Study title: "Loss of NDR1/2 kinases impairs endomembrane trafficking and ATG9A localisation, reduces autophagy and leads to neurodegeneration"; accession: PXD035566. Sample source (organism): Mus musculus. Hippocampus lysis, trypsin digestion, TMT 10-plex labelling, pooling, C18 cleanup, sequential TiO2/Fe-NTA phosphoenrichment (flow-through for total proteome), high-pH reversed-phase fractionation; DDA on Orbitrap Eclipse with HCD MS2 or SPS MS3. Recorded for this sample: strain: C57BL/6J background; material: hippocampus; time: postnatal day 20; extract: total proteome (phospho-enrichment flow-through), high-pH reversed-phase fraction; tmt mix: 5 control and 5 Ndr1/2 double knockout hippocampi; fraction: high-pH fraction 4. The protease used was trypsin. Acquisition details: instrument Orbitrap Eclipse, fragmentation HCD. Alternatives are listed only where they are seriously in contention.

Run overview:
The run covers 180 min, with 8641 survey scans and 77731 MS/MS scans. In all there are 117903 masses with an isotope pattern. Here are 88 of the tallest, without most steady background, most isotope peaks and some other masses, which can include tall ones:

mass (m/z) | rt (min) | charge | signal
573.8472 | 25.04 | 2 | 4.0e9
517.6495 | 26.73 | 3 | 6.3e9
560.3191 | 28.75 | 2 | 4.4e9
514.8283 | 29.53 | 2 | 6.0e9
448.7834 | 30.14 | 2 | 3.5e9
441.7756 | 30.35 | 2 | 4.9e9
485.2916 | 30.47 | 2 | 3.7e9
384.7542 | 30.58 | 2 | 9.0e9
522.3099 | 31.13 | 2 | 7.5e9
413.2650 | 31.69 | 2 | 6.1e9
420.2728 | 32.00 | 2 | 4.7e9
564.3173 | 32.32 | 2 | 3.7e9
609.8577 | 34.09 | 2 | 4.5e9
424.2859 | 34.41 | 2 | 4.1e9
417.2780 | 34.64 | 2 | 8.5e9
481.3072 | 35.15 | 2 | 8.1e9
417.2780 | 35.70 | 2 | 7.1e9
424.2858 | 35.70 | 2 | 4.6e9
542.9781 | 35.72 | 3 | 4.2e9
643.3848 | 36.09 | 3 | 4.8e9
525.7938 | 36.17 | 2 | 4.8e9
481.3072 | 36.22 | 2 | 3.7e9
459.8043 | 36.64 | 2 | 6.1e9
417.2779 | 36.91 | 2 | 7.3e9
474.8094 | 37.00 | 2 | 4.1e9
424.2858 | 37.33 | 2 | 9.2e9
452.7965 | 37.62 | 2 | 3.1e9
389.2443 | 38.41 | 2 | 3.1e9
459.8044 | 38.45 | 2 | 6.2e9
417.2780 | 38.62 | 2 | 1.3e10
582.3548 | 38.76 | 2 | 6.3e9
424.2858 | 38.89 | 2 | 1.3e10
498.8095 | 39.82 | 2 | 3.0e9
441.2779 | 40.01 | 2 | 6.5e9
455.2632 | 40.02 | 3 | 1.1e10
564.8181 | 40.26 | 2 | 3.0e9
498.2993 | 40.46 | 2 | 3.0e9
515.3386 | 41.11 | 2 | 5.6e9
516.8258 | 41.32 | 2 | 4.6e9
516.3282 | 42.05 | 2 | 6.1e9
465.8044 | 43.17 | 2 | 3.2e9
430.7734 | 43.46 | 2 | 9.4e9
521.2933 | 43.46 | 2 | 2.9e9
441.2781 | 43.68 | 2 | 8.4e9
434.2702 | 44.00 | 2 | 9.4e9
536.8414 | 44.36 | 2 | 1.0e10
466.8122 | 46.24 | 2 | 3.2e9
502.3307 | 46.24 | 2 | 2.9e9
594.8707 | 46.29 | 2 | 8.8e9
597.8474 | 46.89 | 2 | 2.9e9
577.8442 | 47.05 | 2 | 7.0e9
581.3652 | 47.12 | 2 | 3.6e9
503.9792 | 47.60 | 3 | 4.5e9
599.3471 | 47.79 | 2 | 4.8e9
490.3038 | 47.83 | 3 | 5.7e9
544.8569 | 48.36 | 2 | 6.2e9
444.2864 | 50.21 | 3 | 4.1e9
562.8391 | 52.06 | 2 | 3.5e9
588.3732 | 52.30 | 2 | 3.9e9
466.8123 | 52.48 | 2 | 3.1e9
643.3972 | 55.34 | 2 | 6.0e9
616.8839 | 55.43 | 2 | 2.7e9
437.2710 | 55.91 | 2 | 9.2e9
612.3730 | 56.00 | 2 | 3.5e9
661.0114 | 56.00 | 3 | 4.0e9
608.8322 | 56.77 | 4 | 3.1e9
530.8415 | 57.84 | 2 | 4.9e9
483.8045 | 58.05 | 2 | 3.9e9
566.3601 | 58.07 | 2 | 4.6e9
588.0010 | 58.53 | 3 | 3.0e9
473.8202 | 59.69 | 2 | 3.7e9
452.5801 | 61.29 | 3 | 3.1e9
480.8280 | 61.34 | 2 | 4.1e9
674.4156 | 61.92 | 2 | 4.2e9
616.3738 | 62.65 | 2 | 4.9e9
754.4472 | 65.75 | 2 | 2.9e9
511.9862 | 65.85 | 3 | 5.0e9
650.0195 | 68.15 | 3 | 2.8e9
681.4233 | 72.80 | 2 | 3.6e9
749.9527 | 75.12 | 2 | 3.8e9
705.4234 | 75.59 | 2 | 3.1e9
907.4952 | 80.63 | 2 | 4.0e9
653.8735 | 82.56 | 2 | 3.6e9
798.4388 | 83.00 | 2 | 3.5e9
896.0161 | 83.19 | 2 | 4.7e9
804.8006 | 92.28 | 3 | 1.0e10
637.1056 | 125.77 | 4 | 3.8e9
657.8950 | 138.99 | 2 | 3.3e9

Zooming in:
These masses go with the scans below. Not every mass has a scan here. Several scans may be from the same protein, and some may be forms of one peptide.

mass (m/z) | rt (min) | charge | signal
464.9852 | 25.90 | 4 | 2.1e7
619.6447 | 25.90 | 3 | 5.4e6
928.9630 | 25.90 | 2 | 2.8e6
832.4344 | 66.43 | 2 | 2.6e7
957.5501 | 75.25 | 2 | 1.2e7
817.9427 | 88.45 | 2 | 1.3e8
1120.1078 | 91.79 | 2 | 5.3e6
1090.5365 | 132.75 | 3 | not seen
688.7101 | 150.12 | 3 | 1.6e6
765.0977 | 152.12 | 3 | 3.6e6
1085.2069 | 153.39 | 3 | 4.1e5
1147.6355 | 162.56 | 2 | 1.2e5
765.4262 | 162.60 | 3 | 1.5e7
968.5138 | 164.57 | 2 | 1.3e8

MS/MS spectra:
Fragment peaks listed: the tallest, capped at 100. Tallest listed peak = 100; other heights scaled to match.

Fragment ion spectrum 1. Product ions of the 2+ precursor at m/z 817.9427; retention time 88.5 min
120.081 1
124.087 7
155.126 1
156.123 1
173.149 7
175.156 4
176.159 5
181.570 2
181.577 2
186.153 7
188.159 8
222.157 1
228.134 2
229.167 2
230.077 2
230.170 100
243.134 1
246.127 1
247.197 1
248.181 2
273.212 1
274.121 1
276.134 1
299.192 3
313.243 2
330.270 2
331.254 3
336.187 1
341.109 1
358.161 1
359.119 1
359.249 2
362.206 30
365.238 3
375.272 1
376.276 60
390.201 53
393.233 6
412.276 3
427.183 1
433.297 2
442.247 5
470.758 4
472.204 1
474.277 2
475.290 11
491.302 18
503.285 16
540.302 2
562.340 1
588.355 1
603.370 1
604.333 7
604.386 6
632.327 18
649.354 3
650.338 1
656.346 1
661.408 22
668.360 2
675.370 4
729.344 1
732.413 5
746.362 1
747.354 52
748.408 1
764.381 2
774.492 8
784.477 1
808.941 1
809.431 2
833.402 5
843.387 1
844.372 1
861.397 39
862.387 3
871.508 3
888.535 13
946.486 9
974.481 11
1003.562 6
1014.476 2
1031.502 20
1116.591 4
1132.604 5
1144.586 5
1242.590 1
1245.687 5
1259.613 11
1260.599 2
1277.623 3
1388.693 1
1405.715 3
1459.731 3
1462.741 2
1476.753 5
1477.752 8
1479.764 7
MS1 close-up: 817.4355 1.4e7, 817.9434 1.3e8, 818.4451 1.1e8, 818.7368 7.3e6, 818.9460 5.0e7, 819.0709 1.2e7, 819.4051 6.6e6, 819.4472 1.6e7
Ranked matches:
1. [TMT6plex]-C[Carbamidomethyl]LEDNLGIDK[TMT6plex], 99%
Explained peaks: tag ion 230.170, y1 376.276, b1 390.201, b4 747.354, b5 861.397, a1 362.206, y4 661.408, b7 1031.502, b3 632.327, y2 491.302, b2 503.285, y6 888.535, b6 974.481, b9 1259.613, a2 475.290, a6 946.486, y5 774.492, a3 604.333, y7 1003.562, y3 604.386, b8 1144.586, a5 833.402, y9 1245.687, y8 1132.604, a8 1116.591, y6-NH3 871.508, precursor-NH3++ 809.431, b7-NH3 1014.476, int(NL) 228.134, int(DN) 230.077, y1-NH3 359.249, y2-NH3 474.277, precursor-H2O++ 808.941, int(LEDN) 472.204, b9-NH3 1242.590, b5-NH3 844.372, int(EDN-H2O) 341.109, int(LE) 243.134, b5-H2O 843.387, int(LED) 358.161, int(EDN) 359.119, b4-H2O 729.344

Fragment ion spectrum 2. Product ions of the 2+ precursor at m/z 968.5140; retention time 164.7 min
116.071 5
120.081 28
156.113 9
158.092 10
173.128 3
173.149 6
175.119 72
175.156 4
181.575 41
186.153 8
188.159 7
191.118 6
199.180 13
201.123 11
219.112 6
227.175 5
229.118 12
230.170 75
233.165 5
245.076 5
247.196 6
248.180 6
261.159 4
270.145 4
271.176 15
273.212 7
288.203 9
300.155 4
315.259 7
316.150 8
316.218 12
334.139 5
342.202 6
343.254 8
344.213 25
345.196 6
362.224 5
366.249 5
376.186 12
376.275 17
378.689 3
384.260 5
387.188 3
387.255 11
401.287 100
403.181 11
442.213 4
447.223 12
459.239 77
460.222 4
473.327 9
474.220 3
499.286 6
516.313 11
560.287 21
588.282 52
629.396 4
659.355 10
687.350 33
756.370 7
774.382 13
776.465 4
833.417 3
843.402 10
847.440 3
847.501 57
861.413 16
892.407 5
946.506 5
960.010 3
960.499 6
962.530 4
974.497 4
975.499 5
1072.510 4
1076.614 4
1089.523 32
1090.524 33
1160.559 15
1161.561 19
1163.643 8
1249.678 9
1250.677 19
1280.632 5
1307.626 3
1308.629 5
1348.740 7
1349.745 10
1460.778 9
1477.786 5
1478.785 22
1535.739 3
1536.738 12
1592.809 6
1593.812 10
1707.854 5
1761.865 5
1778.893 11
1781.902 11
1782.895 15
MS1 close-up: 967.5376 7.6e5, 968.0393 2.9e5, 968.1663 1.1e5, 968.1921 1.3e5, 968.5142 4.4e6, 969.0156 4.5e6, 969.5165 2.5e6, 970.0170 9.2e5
Ranked matches:
1. [TMT6plex]-NDEVSSLDAFLDLIR, 99%
Explained peaks: y3 401.287, b2 459.239, tag ion 230.170, y1 175.119, y7 847.501, b3 588.282, b8 isotope 1090.524, b4 687.350, b8 1089.523, Imm-F 120.081, b1 344.213, a3 560.287, b9 isotope 1161.561, b6 861.413, b9 1160.559, y2-NH3 271.176, b5 774.382, int(LI-CO) 199.180, int(FLD) 376.186, int(EV) 229.118, int(LDAF) 447.223, a1 316.218, int(EVSS) 403.181, y4 516.313, int(SL) 201.123, y12 isotope 1349.745, a4 659.355, b6-H2O 843.402, y14 isotope 1593.812, y1-NH3 158.092, y11 1249.678, y2 288.203, int(EVS) 316.150, y12 1348.740, b5-H2O 756.370, int(AF-CO) 191.118, y4-NH3 499.286, int(LDL) 342.202, y14 1592.809, int(AF) 219.112, int(FL-CO) 233.165, int(DAF) 334.139, a7 946.506, int(DE) 245.076, b10 isotope 1308.629, y13 1477.786, y3-NH3 384.260, int(LI) 227.175, b7 isotope 975.499, b7 974.497, y5 629.396, int(LDA) 300.155, y6 776.465, y8 962.530, b2-NH3 442.213, int(FL) 261.159, b10 1307.626, int(SLDA) 387.188, a6 833.417, b12 1535.739, int(SL-CO) 173.128

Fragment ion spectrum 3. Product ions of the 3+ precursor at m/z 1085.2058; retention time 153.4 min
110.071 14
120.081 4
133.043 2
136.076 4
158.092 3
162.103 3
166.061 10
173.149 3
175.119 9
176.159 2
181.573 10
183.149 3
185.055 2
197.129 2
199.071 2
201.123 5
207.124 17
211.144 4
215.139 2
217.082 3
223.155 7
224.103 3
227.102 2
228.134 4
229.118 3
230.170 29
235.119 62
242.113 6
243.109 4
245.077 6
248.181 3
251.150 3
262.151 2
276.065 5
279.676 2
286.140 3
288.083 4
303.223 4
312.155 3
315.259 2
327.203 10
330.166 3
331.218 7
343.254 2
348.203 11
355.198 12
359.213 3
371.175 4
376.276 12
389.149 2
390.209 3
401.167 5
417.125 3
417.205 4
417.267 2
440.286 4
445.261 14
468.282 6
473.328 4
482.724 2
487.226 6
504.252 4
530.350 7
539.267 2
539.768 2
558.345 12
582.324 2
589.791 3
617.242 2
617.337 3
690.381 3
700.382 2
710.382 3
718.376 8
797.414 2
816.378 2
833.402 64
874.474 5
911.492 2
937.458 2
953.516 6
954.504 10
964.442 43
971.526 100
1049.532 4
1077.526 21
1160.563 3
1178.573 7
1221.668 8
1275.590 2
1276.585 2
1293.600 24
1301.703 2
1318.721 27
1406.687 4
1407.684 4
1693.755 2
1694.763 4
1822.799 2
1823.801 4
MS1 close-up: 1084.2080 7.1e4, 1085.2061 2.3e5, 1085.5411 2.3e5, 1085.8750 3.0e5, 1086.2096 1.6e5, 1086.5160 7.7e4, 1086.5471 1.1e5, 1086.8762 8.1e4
Ranked matches:
1. [TMT6plex]-TNLC[Carbamidomethyl]DMITDLGDDELPHIPSGIINQSR, 99%
Explained peaks: y9 971.526, b5 833.402, int(PH) 235.119, b6 964.442, tag ion 230.170, y12 1318.721, b9 1293.600, b7 1077.526, int(PH-CO) 207.124, Imm-H 110.071, b2 445.261, b3 558.345, int(IPSG) 355.198, int(LPH) 348.203, y9-NH3 954.504, y1 175.119, b4 718.376, y11 1221.668, b8 1178.573, a3 530.350, int(HI-CO) 223.155, b1 331.218, int(PSG) 242.113, y9-H2O 953.516, y4-NH3 487.226, int(PSGII) 468.282, int(DE) 245.077, y8 874.474, int(C[Carbamidomethyl]D) 276.065, int(DLGD) 401.167, int(DL-CO) 201.123, y4 504.252, b10 isotope 1407.684, b10 1406.687, b13 isotope 1694.763, int(NQ) 243.109, a7 1049.532, int(NL) 228.134, int(LP) 211.144, b14 isotope 1823.801, int(GDD) 288.083, a1 303.223, int(DL) 229.118, int(LP-CO) 183.149, int(TD) 217.082, a4 690.381, y3 390.209, int(ITD) 330.166, int(PSG-H2O) 224.103, y5 617.337, int(DLG) 286.140, int(GDDE) 417.125, int(ITD-H2O) 312.155, b8-H2O 1160.563, int(HI) 251.150, y1-NH3 158.092, b14 1822.799, y2 262.151, int(IT-H2O) 197.129, b5-NH3 816.378, b13 1693.755, b9-NH3 1276.585, y12-NH3 1301.703, a2 417.267, int(IT) 215.139, int(LC[Carbamidomethyl]D) 389.149, Imm-C(cam) 133.043, int(TD-H2O) 199.071, b9-H2O 1275.590, int(PSGIIN) 582.324

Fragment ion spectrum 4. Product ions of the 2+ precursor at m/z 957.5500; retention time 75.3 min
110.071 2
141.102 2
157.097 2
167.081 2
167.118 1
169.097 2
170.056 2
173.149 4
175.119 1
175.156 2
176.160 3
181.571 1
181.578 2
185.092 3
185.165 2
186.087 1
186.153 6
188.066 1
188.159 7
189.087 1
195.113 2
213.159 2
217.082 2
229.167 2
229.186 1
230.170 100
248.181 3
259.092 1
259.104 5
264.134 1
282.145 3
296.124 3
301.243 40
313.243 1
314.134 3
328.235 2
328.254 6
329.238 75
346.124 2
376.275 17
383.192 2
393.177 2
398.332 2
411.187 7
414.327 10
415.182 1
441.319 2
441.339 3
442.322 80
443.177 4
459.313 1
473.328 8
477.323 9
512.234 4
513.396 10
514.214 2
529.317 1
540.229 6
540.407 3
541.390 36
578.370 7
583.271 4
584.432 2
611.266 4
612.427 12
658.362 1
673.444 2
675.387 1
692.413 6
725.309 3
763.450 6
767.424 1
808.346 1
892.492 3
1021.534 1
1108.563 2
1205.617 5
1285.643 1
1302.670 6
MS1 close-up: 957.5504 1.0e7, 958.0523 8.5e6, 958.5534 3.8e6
Ranked matches:
1. [TMT6plex]-VLVAPPSEEANTTK[TMT6plex], 99%
Explained peaks: tag ion 230.170, b2 442.322, b1 329.238, a1 301.243, b3 541.390, y1 376.275, b4 612.427, a2 414.327, a3 513.396, y2 477.323, y3 578.370, int(PPSE) 411.187, int(PPSEE) 540.229, y10 1302.670, y4 692.413, y5 763.450, y9 1205.617, int(PPSEEA) 611.266, int(PSEE) 443.177, int(PSE) 314.134, int(PS) 185.092, int(PPS) 282.145, y6 892.492, int(PSE-H2O) 296.124, int(PS-H2O) 167.081, int(LV-CO) 185.165, int(AP-CO) 141.102, int(PP) 195.113, int(PSEEA) 514.214, int(SE) 217.082, a4 584.432, y8 1108.563, int(AP) 169.097, int(SEE) 346.124, int(LV) 213.159, int(PS-CO) 157.097, y4-NH3 675.387, int(AN) 186.087, y7 1021.534, int(PPS-H2O) 264.134, y10-NH3 1285.643, int(PP-CO) 167.118, int(SE-CO) 189.087, int(EE) 259.092, y2-H2O 459.313

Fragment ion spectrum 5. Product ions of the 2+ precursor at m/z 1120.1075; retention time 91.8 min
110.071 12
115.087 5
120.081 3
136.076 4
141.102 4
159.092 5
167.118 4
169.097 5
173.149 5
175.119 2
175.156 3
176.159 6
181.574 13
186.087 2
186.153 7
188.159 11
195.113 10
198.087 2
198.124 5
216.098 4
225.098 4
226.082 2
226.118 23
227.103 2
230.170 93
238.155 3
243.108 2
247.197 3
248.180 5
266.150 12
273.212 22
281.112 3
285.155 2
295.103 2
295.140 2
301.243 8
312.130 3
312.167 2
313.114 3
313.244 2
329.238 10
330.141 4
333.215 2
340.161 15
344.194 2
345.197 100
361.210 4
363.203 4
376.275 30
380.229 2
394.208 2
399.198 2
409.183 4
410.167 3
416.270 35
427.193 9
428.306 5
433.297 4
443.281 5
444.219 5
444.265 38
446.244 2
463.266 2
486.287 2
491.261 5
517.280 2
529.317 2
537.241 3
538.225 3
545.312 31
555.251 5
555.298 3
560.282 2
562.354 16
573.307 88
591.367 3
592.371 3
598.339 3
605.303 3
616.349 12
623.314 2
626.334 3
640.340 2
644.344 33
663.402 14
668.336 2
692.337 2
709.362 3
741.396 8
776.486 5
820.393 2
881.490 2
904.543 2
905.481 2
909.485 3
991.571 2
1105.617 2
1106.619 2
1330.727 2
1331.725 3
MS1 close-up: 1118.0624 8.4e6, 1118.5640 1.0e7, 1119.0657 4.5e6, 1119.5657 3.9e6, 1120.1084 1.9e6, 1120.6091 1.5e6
Ranked matches:
1. [TMT6plex]-DVEAPPAPQNSQLTWK[TMT6plex], 99%
Explained peaks: b1 345.197, tag ion 230.170, b3 573.307, b2 444.265, a2 416.270, b4 644.344, a3 545.312, y1 376.275, int(PQ) 226.118, y2 562.354, int(PQN) 340.161, y3 663.402, a4 616.349, int(APP) 266.150, int(PP) 195.113, int(PQNS) 427.193, b5 741.396, int(AP) 169.097, int(PQNSQ) 555.251, int(PPAPQ) 491.261, int(PQ-CO) 198.124, Imm-W 159.092, y4 776.486, int(AP-CO) 141.102, int(PP-CO) 167.118, int(PPAP) 363.203, int(QNS) 330.141, int(SQ) 216.098, b4-H2O 626.334, b7 909.485, int(PPAPQN) 605.303, int(QNS-H2O) 312.130, b3-H2O 555.298, int(QN) 243.108, y6 991.571, int(PAPQ) 394.208, a7 881.490, y5 904.543, y9 1330.727, int(PQNSQL) 668.336, y7 1105.617, int(SQ-H2O) 198.087

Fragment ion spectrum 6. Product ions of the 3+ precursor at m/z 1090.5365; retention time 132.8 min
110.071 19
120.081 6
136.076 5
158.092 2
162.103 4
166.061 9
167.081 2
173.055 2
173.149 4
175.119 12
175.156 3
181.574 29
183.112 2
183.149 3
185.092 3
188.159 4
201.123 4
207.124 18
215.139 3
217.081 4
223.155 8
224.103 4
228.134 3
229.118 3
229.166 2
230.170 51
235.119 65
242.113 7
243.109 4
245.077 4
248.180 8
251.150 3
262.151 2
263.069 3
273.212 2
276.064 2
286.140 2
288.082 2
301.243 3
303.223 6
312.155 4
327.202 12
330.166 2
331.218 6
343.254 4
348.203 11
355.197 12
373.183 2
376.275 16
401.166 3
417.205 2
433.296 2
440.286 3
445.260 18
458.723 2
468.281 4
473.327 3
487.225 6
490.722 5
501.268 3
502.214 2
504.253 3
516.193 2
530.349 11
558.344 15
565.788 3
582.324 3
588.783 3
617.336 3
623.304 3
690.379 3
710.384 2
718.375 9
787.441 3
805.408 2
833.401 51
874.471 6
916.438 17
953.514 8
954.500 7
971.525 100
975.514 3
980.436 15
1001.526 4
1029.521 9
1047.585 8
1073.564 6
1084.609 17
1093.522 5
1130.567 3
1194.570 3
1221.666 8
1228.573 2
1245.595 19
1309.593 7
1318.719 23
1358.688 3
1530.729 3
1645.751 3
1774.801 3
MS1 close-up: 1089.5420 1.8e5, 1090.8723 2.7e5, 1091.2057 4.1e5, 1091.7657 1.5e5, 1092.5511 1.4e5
Relative to scan 3, this peptide measures about 15.99 Da heavier. The peaks in common include that scan's y1, y2, y4, y5, y8, y9, y11 and y12. Shifted by that mass: scan 3's b6 to 980.436, b7 to 1093.522, b8 to 1194.570, b9 to 1309.593.
Ranked matches:
1. [TMT6plex]-TNLC[Carbamidomethyl]DM[Oxidation]ITDLGDDELPHIPSGIINQSR, 99%
Explained peaks: y9 971.525, int(PH) 235.119, tag ion 230.170, b5 833.401, y12 1318.719, Imm-H 110.071, b9-CH4SO 1245.595, int(PH-CO) 207.124, b2 445.260, b6-CH4SO 916.438, y10 1084.609, b6 980.436, b3 558.344, int(IPSG) 355.197, y1 175.119, int(LPH) 348.203, a3 530.349, b4 718.375, y19-H2O++ 1029.521, y9-H2O 953.514, y11 1221.666, int(HI-CO) 223.155, int(PSG) 242.113, y9-NH3 954.500, b9 1309.593, b1 331.218, y4-NH3 487.225, a1 303.223, y8 874.471, b7 1093.522, int(NQ) 243.109, int(DL-CO) 201.123, int(PSG-H2O) 224.103, int(DE) 245.077, int(ITD-H2O) 312.155, int(PSGII) 468.281, int(TD) 217.081, int(PS) 185.092, b13-CH4SO 1645.751, int(DL) 229.118, b8 1194.570, b8-CH4SO 1130.567, int(HI) 251.150, y5 617.336, int(NL) 228.134, b14-CH4SO 1774.801, b10-CH4SO 1358.688, int(DLGD) 401.166, int(PSGIIN) 582.324, a4 690.379, y7 787.441, int(IT) 215.139, int(DM[Oxidation]) 263.069, y4 504.253, b12-CH4SO 1530.729, int(GD) 173.055, int(GDD) 288.082, int(PS-H2O) 167.081, int(ITD) 330.166, y1-NH3 158.092, int(C[Carbamidomethyl]D) 276.064, int(DLG) 286.140, y2 262.151, a5 805.408, y3-NH3 373.183

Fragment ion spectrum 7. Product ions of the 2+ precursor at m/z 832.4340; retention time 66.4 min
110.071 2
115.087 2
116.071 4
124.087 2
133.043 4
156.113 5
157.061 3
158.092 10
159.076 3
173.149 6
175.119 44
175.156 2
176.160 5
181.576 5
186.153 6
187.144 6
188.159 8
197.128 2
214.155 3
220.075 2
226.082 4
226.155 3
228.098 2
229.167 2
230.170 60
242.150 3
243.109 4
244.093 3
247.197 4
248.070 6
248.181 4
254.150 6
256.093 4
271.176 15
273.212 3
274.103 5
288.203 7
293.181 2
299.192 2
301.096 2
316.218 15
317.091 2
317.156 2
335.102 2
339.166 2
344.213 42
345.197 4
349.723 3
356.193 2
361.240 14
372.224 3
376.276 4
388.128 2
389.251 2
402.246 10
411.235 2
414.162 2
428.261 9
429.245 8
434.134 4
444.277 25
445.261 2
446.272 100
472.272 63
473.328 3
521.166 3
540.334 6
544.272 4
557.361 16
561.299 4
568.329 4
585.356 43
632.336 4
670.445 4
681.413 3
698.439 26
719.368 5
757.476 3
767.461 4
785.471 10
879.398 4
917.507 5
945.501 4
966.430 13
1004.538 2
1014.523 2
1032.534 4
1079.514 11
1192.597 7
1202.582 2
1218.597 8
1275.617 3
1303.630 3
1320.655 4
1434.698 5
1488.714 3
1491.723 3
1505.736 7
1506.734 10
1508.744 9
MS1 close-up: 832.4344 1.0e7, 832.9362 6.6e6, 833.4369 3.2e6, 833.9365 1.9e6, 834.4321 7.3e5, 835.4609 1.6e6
Ranked matches:
1. [TMT6plex]-NQLLSC[Carbamidomethyl]SADGTIR, 99%
Explained peaks: y4 446.272, b2 472.272, tag ion 230.170, y1 175.119, b3 585.356, b1 344.213, b4 698.439, a2 444.277, a3 557.361, a1 316.218, y2-NH3 271.176, y9 966.430, y10 1079.514, b5 785.471, y1-NH3 158.092, y4-H2O 428.261, y4-NH3 429.245, b9 1218.597, y11 1192.597, y2 288.203, int(SC[Carbamidomethyl]) 248.070, int(SAD) 274.103, y7 719.368, a6 917.507, a4 670.445, b5-H2O 767.461, y8 879.398, int(C[Carbamidomethyl]SAD) 434.134, y5-NH3 544.272, int(SAD-H2O) 256.093, b3-NH3 568.329, b7 1032.534, y12 1320.655, b6 945.501, y5 561.299, Imm-C(cam) 133.043, y6 632.336, int(ADG) 244.093, int(SA) 159.076, y12-NH3 1303.630, b10 1275.617, int(QL-CO) 214.155, b4-NH3 681.413, a5 757.476, int(QL) 242.150, y3-NH3 372.224, a7 1004.538, b7-H2O 1014.523, y3 389.251, int(SC[Carbamidomethyl]S-H2O) 317.091, int(SC[Carbamidomethyl]-CO) 220.075, int(SC[Carbamidomethyl]S) 335.102

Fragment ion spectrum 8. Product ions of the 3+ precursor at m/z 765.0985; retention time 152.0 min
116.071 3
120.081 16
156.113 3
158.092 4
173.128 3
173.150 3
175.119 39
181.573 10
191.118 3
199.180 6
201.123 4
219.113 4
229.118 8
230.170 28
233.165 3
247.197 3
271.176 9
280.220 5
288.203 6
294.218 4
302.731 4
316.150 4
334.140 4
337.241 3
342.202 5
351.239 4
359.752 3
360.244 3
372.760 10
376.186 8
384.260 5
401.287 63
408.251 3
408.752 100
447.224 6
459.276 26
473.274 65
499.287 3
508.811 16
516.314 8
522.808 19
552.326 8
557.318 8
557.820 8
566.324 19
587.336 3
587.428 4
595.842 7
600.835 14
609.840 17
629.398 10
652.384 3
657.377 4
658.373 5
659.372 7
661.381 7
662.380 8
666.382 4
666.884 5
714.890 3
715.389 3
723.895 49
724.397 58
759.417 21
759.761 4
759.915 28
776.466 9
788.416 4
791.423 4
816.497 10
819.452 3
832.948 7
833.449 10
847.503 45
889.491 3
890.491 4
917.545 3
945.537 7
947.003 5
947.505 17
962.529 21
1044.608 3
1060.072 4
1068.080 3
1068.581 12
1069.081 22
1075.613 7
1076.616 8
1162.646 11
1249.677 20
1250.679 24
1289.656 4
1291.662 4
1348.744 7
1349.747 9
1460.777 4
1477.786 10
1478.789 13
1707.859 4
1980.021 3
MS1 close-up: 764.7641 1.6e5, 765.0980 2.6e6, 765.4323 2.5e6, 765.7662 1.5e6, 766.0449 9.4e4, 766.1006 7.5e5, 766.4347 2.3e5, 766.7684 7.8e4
Relative to scan 2, this peptide measures about 357.26 Da heavier. The peaks in common include scan 2's y4, y5, y6, y7, y8, y11, y12 and y13. Shifted by that mass: scan 2's b2 to 816.497 (b3 here), b3 to 945.537 (b4 here), b4 to 1044.608 (b5 here).
Ranked matches:
1. [TMT6plex]-K[TMT6plex]NDEVSSLDAFLDLIR, 99%
Explained peaks: b3++ 408.752, b4++ 473.274, y3 401.287, b9++ isotope 724.397, b9++ 723.895, y7 847.503, y1 175.119, b10++ isotope 759.915, tag ion 230.170, y11 isotope 1250.679, b10++ 759.417, y8 962.529, y11 1249.677, b6++ 566.324, b5++ 522.808, b7++ 609.840, Imm-F 120.081, b7-H2O++ 600.835, y13 isotope 1478.789, y10 1162.646, b11++ isotope 833.449, y5 629.398, b3 816.497, y13 1477.786, y2-NH3 271.176, y6 776.466, y12 isotope 1349.747, int(FLD) 376.186, int(EV) 229.118, y9 isotope 1076.616, y4 516.314, b6-H2O++ isotope 557.820, b6-H2O++ 557.318, b4 945.537, y9 1075.613, b11++ 832.948, y12 1348.744, int(LDAF) 447.224, y2 288.203, b13++ 947.003, y3-NH3 384.260, b8++ isotope 666.884, int(LDL) 342.202, b2++ 351.239, int(SL) 201.123, y1-NH3 158.092, b8++ 666.382, int(DAF) 334.140, b8-H2O++ 657.377, b1 587.428, int(EVS) 316.150, int(AF) 219.113, b1++ 294.218, int(SL-CO) 173.128, y4-NH3 499.287, b9-NH3++ 715.389, a4 917.545, int(AF-CO) 191.118, b5 1044.608, b12++ 889.491, b9-H2O++ 714.890

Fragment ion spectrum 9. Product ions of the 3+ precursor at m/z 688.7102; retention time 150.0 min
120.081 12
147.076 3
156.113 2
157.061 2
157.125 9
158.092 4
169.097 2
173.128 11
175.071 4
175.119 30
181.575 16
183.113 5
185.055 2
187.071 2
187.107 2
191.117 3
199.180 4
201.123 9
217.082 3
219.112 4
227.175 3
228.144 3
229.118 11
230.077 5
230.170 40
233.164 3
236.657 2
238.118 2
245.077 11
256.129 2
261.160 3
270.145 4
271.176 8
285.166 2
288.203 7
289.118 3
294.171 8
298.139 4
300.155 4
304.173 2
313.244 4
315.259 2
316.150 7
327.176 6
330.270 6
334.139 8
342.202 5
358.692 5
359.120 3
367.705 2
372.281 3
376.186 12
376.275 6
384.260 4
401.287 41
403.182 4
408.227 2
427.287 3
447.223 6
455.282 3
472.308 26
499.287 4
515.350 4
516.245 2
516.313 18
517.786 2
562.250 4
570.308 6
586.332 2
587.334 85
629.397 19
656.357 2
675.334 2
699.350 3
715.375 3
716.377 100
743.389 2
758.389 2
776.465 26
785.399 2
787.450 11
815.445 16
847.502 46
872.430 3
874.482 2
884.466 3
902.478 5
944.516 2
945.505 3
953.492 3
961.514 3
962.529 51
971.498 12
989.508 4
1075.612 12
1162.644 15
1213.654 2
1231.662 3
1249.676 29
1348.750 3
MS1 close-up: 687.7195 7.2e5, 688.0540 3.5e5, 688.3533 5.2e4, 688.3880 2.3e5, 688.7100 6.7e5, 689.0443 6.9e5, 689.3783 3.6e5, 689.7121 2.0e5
Against scan 8, this peptide measures about 229.16 Da lighter. Recurring here: that scan's y5, y6, y7, y8, y9, y10, y11 and y12. Shifted by that mass, divided by the ion's charge: scan 8's b2++ to 236.657, b3 to 587.334, b3++ to 294.171, b4 to 716.377, b4++ to 358.692.
Ranked matches:
1. [TMT6plex]-KNDEVSSLDAFLDLIR, 60%
2. K[TMT6plex]NDEVSSLDAFLDLIR, 35%
Explained peaks for the first candidate: b4 716.377, b3 587.334, y8 962.529, y7 847.502, y3 401.287, tag ion 230.170, y1 175.119, y11 1249.676, b2 472.308, y6 776.465, y5 629.397, y4 516.313, b5 815.445, y10 1162.644, Imm-F 120.081, y9 1075.612, int(FLD) 376.186, b7-H2O 971.498, int(SL-CO) 173.128, int(DE) 245.077, a5 787.450, int(EV) 229.118, int(SL) 201.123, b3++ 294.171, y2-NH3 271.176, int(DAF) 334.139, y2 288.203, int(EVS) 316.150, a1 330.270, int(LDAF) 447.223, b3-NH3 570.308, b6 902.478, b4++ 358.692, int(LDL) 342.202, int(SL-H2O) 183.113, int(ND) 230.077, int(EVSS) 403.182, int(SS) 175.071, int(AF) 219.112, b7 989.508, int(LI-CO) 199.180, int(LDA) 300.155, y3-NH3 384.260, y1-NH3 158.092, y4-NH3 499.287, int(EVS-H2O) 298.139, b2-NH3++ 228.144, b4-NH3 699.350, int(NDE) 359.120, int(SS-CO) 147.076, b6-H2O 884.466, int(DE-CO) 217.082, y11-H2O 1231.662, int(FL-CO) 233.164, b15++ 945.505, int(LI) 227.175, a7 961.514, b2-NH3 455.282, int(FL) 261.160, int(AF-CO) 191.117, y12 1348.750, int(VS) 187.107, y8-H2O 944.516, int(DA) 187.071, int(SS-H2O) 157.061, b3-H2O++ 285.166, int(VS-H2O) 169.097, b2++ 236.657, a6 874.482, b5++ 408.227

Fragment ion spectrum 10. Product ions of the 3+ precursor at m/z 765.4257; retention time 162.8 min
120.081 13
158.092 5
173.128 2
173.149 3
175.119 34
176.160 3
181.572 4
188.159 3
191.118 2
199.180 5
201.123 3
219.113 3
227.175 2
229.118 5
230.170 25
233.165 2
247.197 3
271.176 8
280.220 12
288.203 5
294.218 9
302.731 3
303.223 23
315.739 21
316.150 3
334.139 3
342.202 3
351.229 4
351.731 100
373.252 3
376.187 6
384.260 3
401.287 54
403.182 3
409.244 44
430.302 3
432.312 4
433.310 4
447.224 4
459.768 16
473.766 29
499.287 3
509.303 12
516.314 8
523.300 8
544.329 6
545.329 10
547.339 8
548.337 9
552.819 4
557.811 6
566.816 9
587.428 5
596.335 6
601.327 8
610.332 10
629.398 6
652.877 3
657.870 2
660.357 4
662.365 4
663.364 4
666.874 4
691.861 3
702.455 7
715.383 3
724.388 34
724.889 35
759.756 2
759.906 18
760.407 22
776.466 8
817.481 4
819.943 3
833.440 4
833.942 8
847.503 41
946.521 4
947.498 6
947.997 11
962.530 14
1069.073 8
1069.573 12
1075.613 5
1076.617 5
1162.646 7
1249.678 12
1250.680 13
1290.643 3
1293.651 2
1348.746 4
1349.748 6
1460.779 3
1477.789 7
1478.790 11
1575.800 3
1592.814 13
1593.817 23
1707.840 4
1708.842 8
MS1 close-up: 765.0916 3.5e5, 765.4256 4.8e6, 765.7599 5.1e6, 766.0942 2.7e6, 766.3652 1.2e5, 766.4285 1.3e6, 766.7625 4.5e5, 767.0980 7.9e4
Against scan 8, this peptide measures about 0.98 Da heavier. The peaks in common include that scan's y6, y7, y8, y9, y10, y11, y12 and y13. Moved by the same mass, divided by the ion's charge: that scan's b2++ to 351.731, b3 to 817.481, b3++ to 409.244, b4 to 946.521, b4++ to 473.766.
Ranked matches:
1. [TMT6plex]-K[TMT6plex]N[Deamidated]DEVSSLDAFLDLIR, 99%
Explained peaks: b2++ 351.731, y3 401.287, b3++ 409.244, y7 847.503, b9++ isotope 724.889, b9++ 724.388, y1 175.119, b4++ 473.766, tag ion 230.170, y14 isotope 1593.817, b10++ isotope 760.407, b10++ 759.906, y8 962.530, Imm-F 120.081, y11 isotope 1250.680, y14 1592.814, y11 1249.678, y13 isotope 1478.790, b13++ isotope 947.997, b7++ 610.332, b1++ 294.218, b6++ 566.816, b5++ 523.300, y6 776.466, b7-H2O++ 601.327, b11++ isotope 833.942, y2-NH3 271.176, y4 516.314, b2 702.455, y10 1162.646, y13 1477.789, y12 isotope 1349.748, y5 629.398, int(FLD) 376.187, b6-H2O++ 557.811, b13++ 947.498, y1-NH3 158.092, y9 isotope 1076.617, y9 1075.613, int(EV) 229.118, int(LI-CO) 199.180, y2 288.203, b1 587.428, int(LDAF) 447.224, b4 946.521, y12 1348.746, b8++ 666.874, b11++ 833.440, b3 817.481, y15 1707.840, int(SL) 201.123, y3-NH3 384.260, int(DAF) 334.139, y4-NH3 499.287, b9-H2O++ 715.383, int(LDL) 342.202, int(EVS) 316.150, int(AF) 219.113, int(EVSS) 403.182, y14-NH3 1575.800, int(SL-CO) 173.128, precursor-NH3+++ 759.756, int(AF-CO) 191.118, int(LI) 227.175, b8-H2O++ 657.870

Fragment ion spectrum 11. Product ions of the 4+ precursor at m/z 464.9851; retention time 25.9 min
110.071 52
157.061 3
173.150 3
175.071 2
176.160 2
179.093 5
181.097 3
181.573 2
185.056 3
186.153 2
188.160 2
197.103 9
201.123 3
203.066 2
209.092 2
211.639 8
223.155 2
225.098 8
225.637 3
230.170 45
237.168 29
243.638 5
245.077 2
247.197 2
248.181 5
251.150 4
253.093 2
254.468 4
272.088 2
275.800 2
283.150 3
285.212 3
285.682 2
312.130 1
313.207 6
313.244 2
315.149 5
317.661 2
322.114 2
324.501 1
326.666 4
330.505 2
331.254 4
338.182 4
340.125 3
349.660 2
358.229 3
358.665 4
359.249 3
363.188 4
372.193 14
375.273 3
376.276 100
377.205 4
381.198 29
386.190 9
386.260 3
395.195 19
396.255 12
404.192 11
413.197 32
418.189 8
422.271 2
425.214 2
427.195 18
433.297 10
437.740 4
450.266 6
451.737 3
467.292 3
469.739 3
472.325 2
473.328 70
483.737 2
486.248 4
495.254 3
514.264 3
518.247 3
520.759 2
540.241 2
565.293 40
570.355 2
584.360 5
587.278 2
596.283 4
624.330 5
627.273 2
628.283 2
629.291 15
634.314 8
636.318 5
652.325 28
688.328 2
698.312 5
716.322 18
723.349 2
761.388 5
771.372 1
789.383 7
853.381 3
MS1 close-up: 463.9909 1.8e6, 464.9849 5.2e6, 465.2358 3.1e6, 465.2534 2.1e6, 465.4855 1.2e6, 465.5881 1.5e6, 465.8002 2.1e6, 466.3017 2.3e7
Ranked matches:
1. [TMT6plex]-M[Oxidation]HDSHLSSDEPK[TMT6plex], 99%
Explained peaks: y1 376.276, y2 473.328, Imm-H 110.071, tag ion 230.170, b3-CH4SO 565.293, y2++ 237.168, b4-CH4SO 652.325, b5++ 427.195, b4 716.322, b3 629.291, int(SH-CO) 197.103, int(SH) 225.098, b5-H2O++ 418.189, b5-CH4SO 789.383, b2-CH4SO 450.266, b4-H2O 698.312, y3-H2O 584.360, b3++ 315.149, b4++ 358.665, b1 377.205, int(SHL) 338.182, int(HL) 251.150, b2 514.264, b5 853.381, int(DS-H2O) 185.056, int(LS) 201.123, int(SS-H2O) 157.061, int(HDS) 340.125, y1-NH3 359.249, b7-H2O++ 518.247, int(DE) 245.077, int(HL-CO) 223.155, b9++ 628.283, b4-H2O++ 349.660, b6++ 483.737, a4 688.328, int(HDS-H2O) 322.114, int(DS) 203.066, int(SHLS) 425.214, int(HD) 253.093, int(SS) 175.071

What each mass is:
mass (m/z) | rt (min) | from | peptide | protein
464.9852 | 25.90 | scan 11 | [TMT6plex]-M[Oxidation]HDSHLSSDEPK[TMT6plex] | Slc1a2
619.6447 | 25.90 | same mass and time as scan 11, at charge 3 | [TMT6plex]-M[Oxidation]HDSHLSSDEPK[TMT6plex] | Slc1a2
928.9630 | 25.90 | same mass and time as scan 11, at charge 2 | [TMT6plex]-M[Oxidation]HDSHLSSDEPK[TMT6plex] | Slc1a2
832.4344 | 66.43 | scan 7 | [TMT6plex]-NQLLSC[Carbamidomethyl]SADGTIR | Strn3
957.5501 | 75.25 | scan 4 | [TMT6plex]-VLVAPPSEEANTTK[TMT6plex] | Slc1a2
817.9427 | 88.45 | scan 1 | [TMT6plex]-C[Carbamidomethyl]LEDNLGIDK[TMT6plex] | Slc1a2
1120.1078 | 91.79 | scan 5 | [TMT6plex]-DVEAPPAPQNSQLTWK[TMT6plex] | Strn3
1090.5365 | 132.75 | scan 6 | [TMT6plex]-TNLC[Carbamidomethyl]DM[Oxidation]ITDLGDDELPHIPSGIINQSR | Strn3
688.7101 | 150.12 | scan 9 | [TMT6plex]-KNDEVSSLDAFLDLIR (site uncertain) | Slc1a2
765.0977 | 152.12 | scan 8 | [TMT6plex]-K[TMT6plex]NDEVSSLDAFLDLIR | Slc1a2
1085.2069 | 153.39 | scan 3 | [TMT6plex]-TNLC[Carbamidomethyl]DMITDLGDDELPHIPSGIINQSR | Strn3
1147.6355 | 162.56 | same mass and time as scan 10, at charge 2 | [TMT6plex]-K[TMT6plex]N[Deamidated]DEVSSLDAFLDLIR | Slc1a2
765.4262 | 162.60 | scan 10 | [TMT6plex]-K[TMT6plex]N[Deamidated]DEVSSLDAFLDLIR | Slc1a2
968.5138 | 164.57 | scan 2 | [TMT6plex]-NDEVSSLDAFLDLIR | Slc1a2

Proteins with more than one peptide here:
- Scans 1, 2, 4, 8, 9, 10 and 11: 5 peptides of Excitatory amino acid transporter 2 (Slc1a2, P43006). These scans cover residues 18-29, 158-173, 195-208 and 373-382 of its 572 residues.
- Scans 3, 5, 6 and 7: 3 peptides of Striatin-3 (Strn3, Q9ERG2). These scans cover residues 158-173, 370-396 and 598-610 of its 796 residues.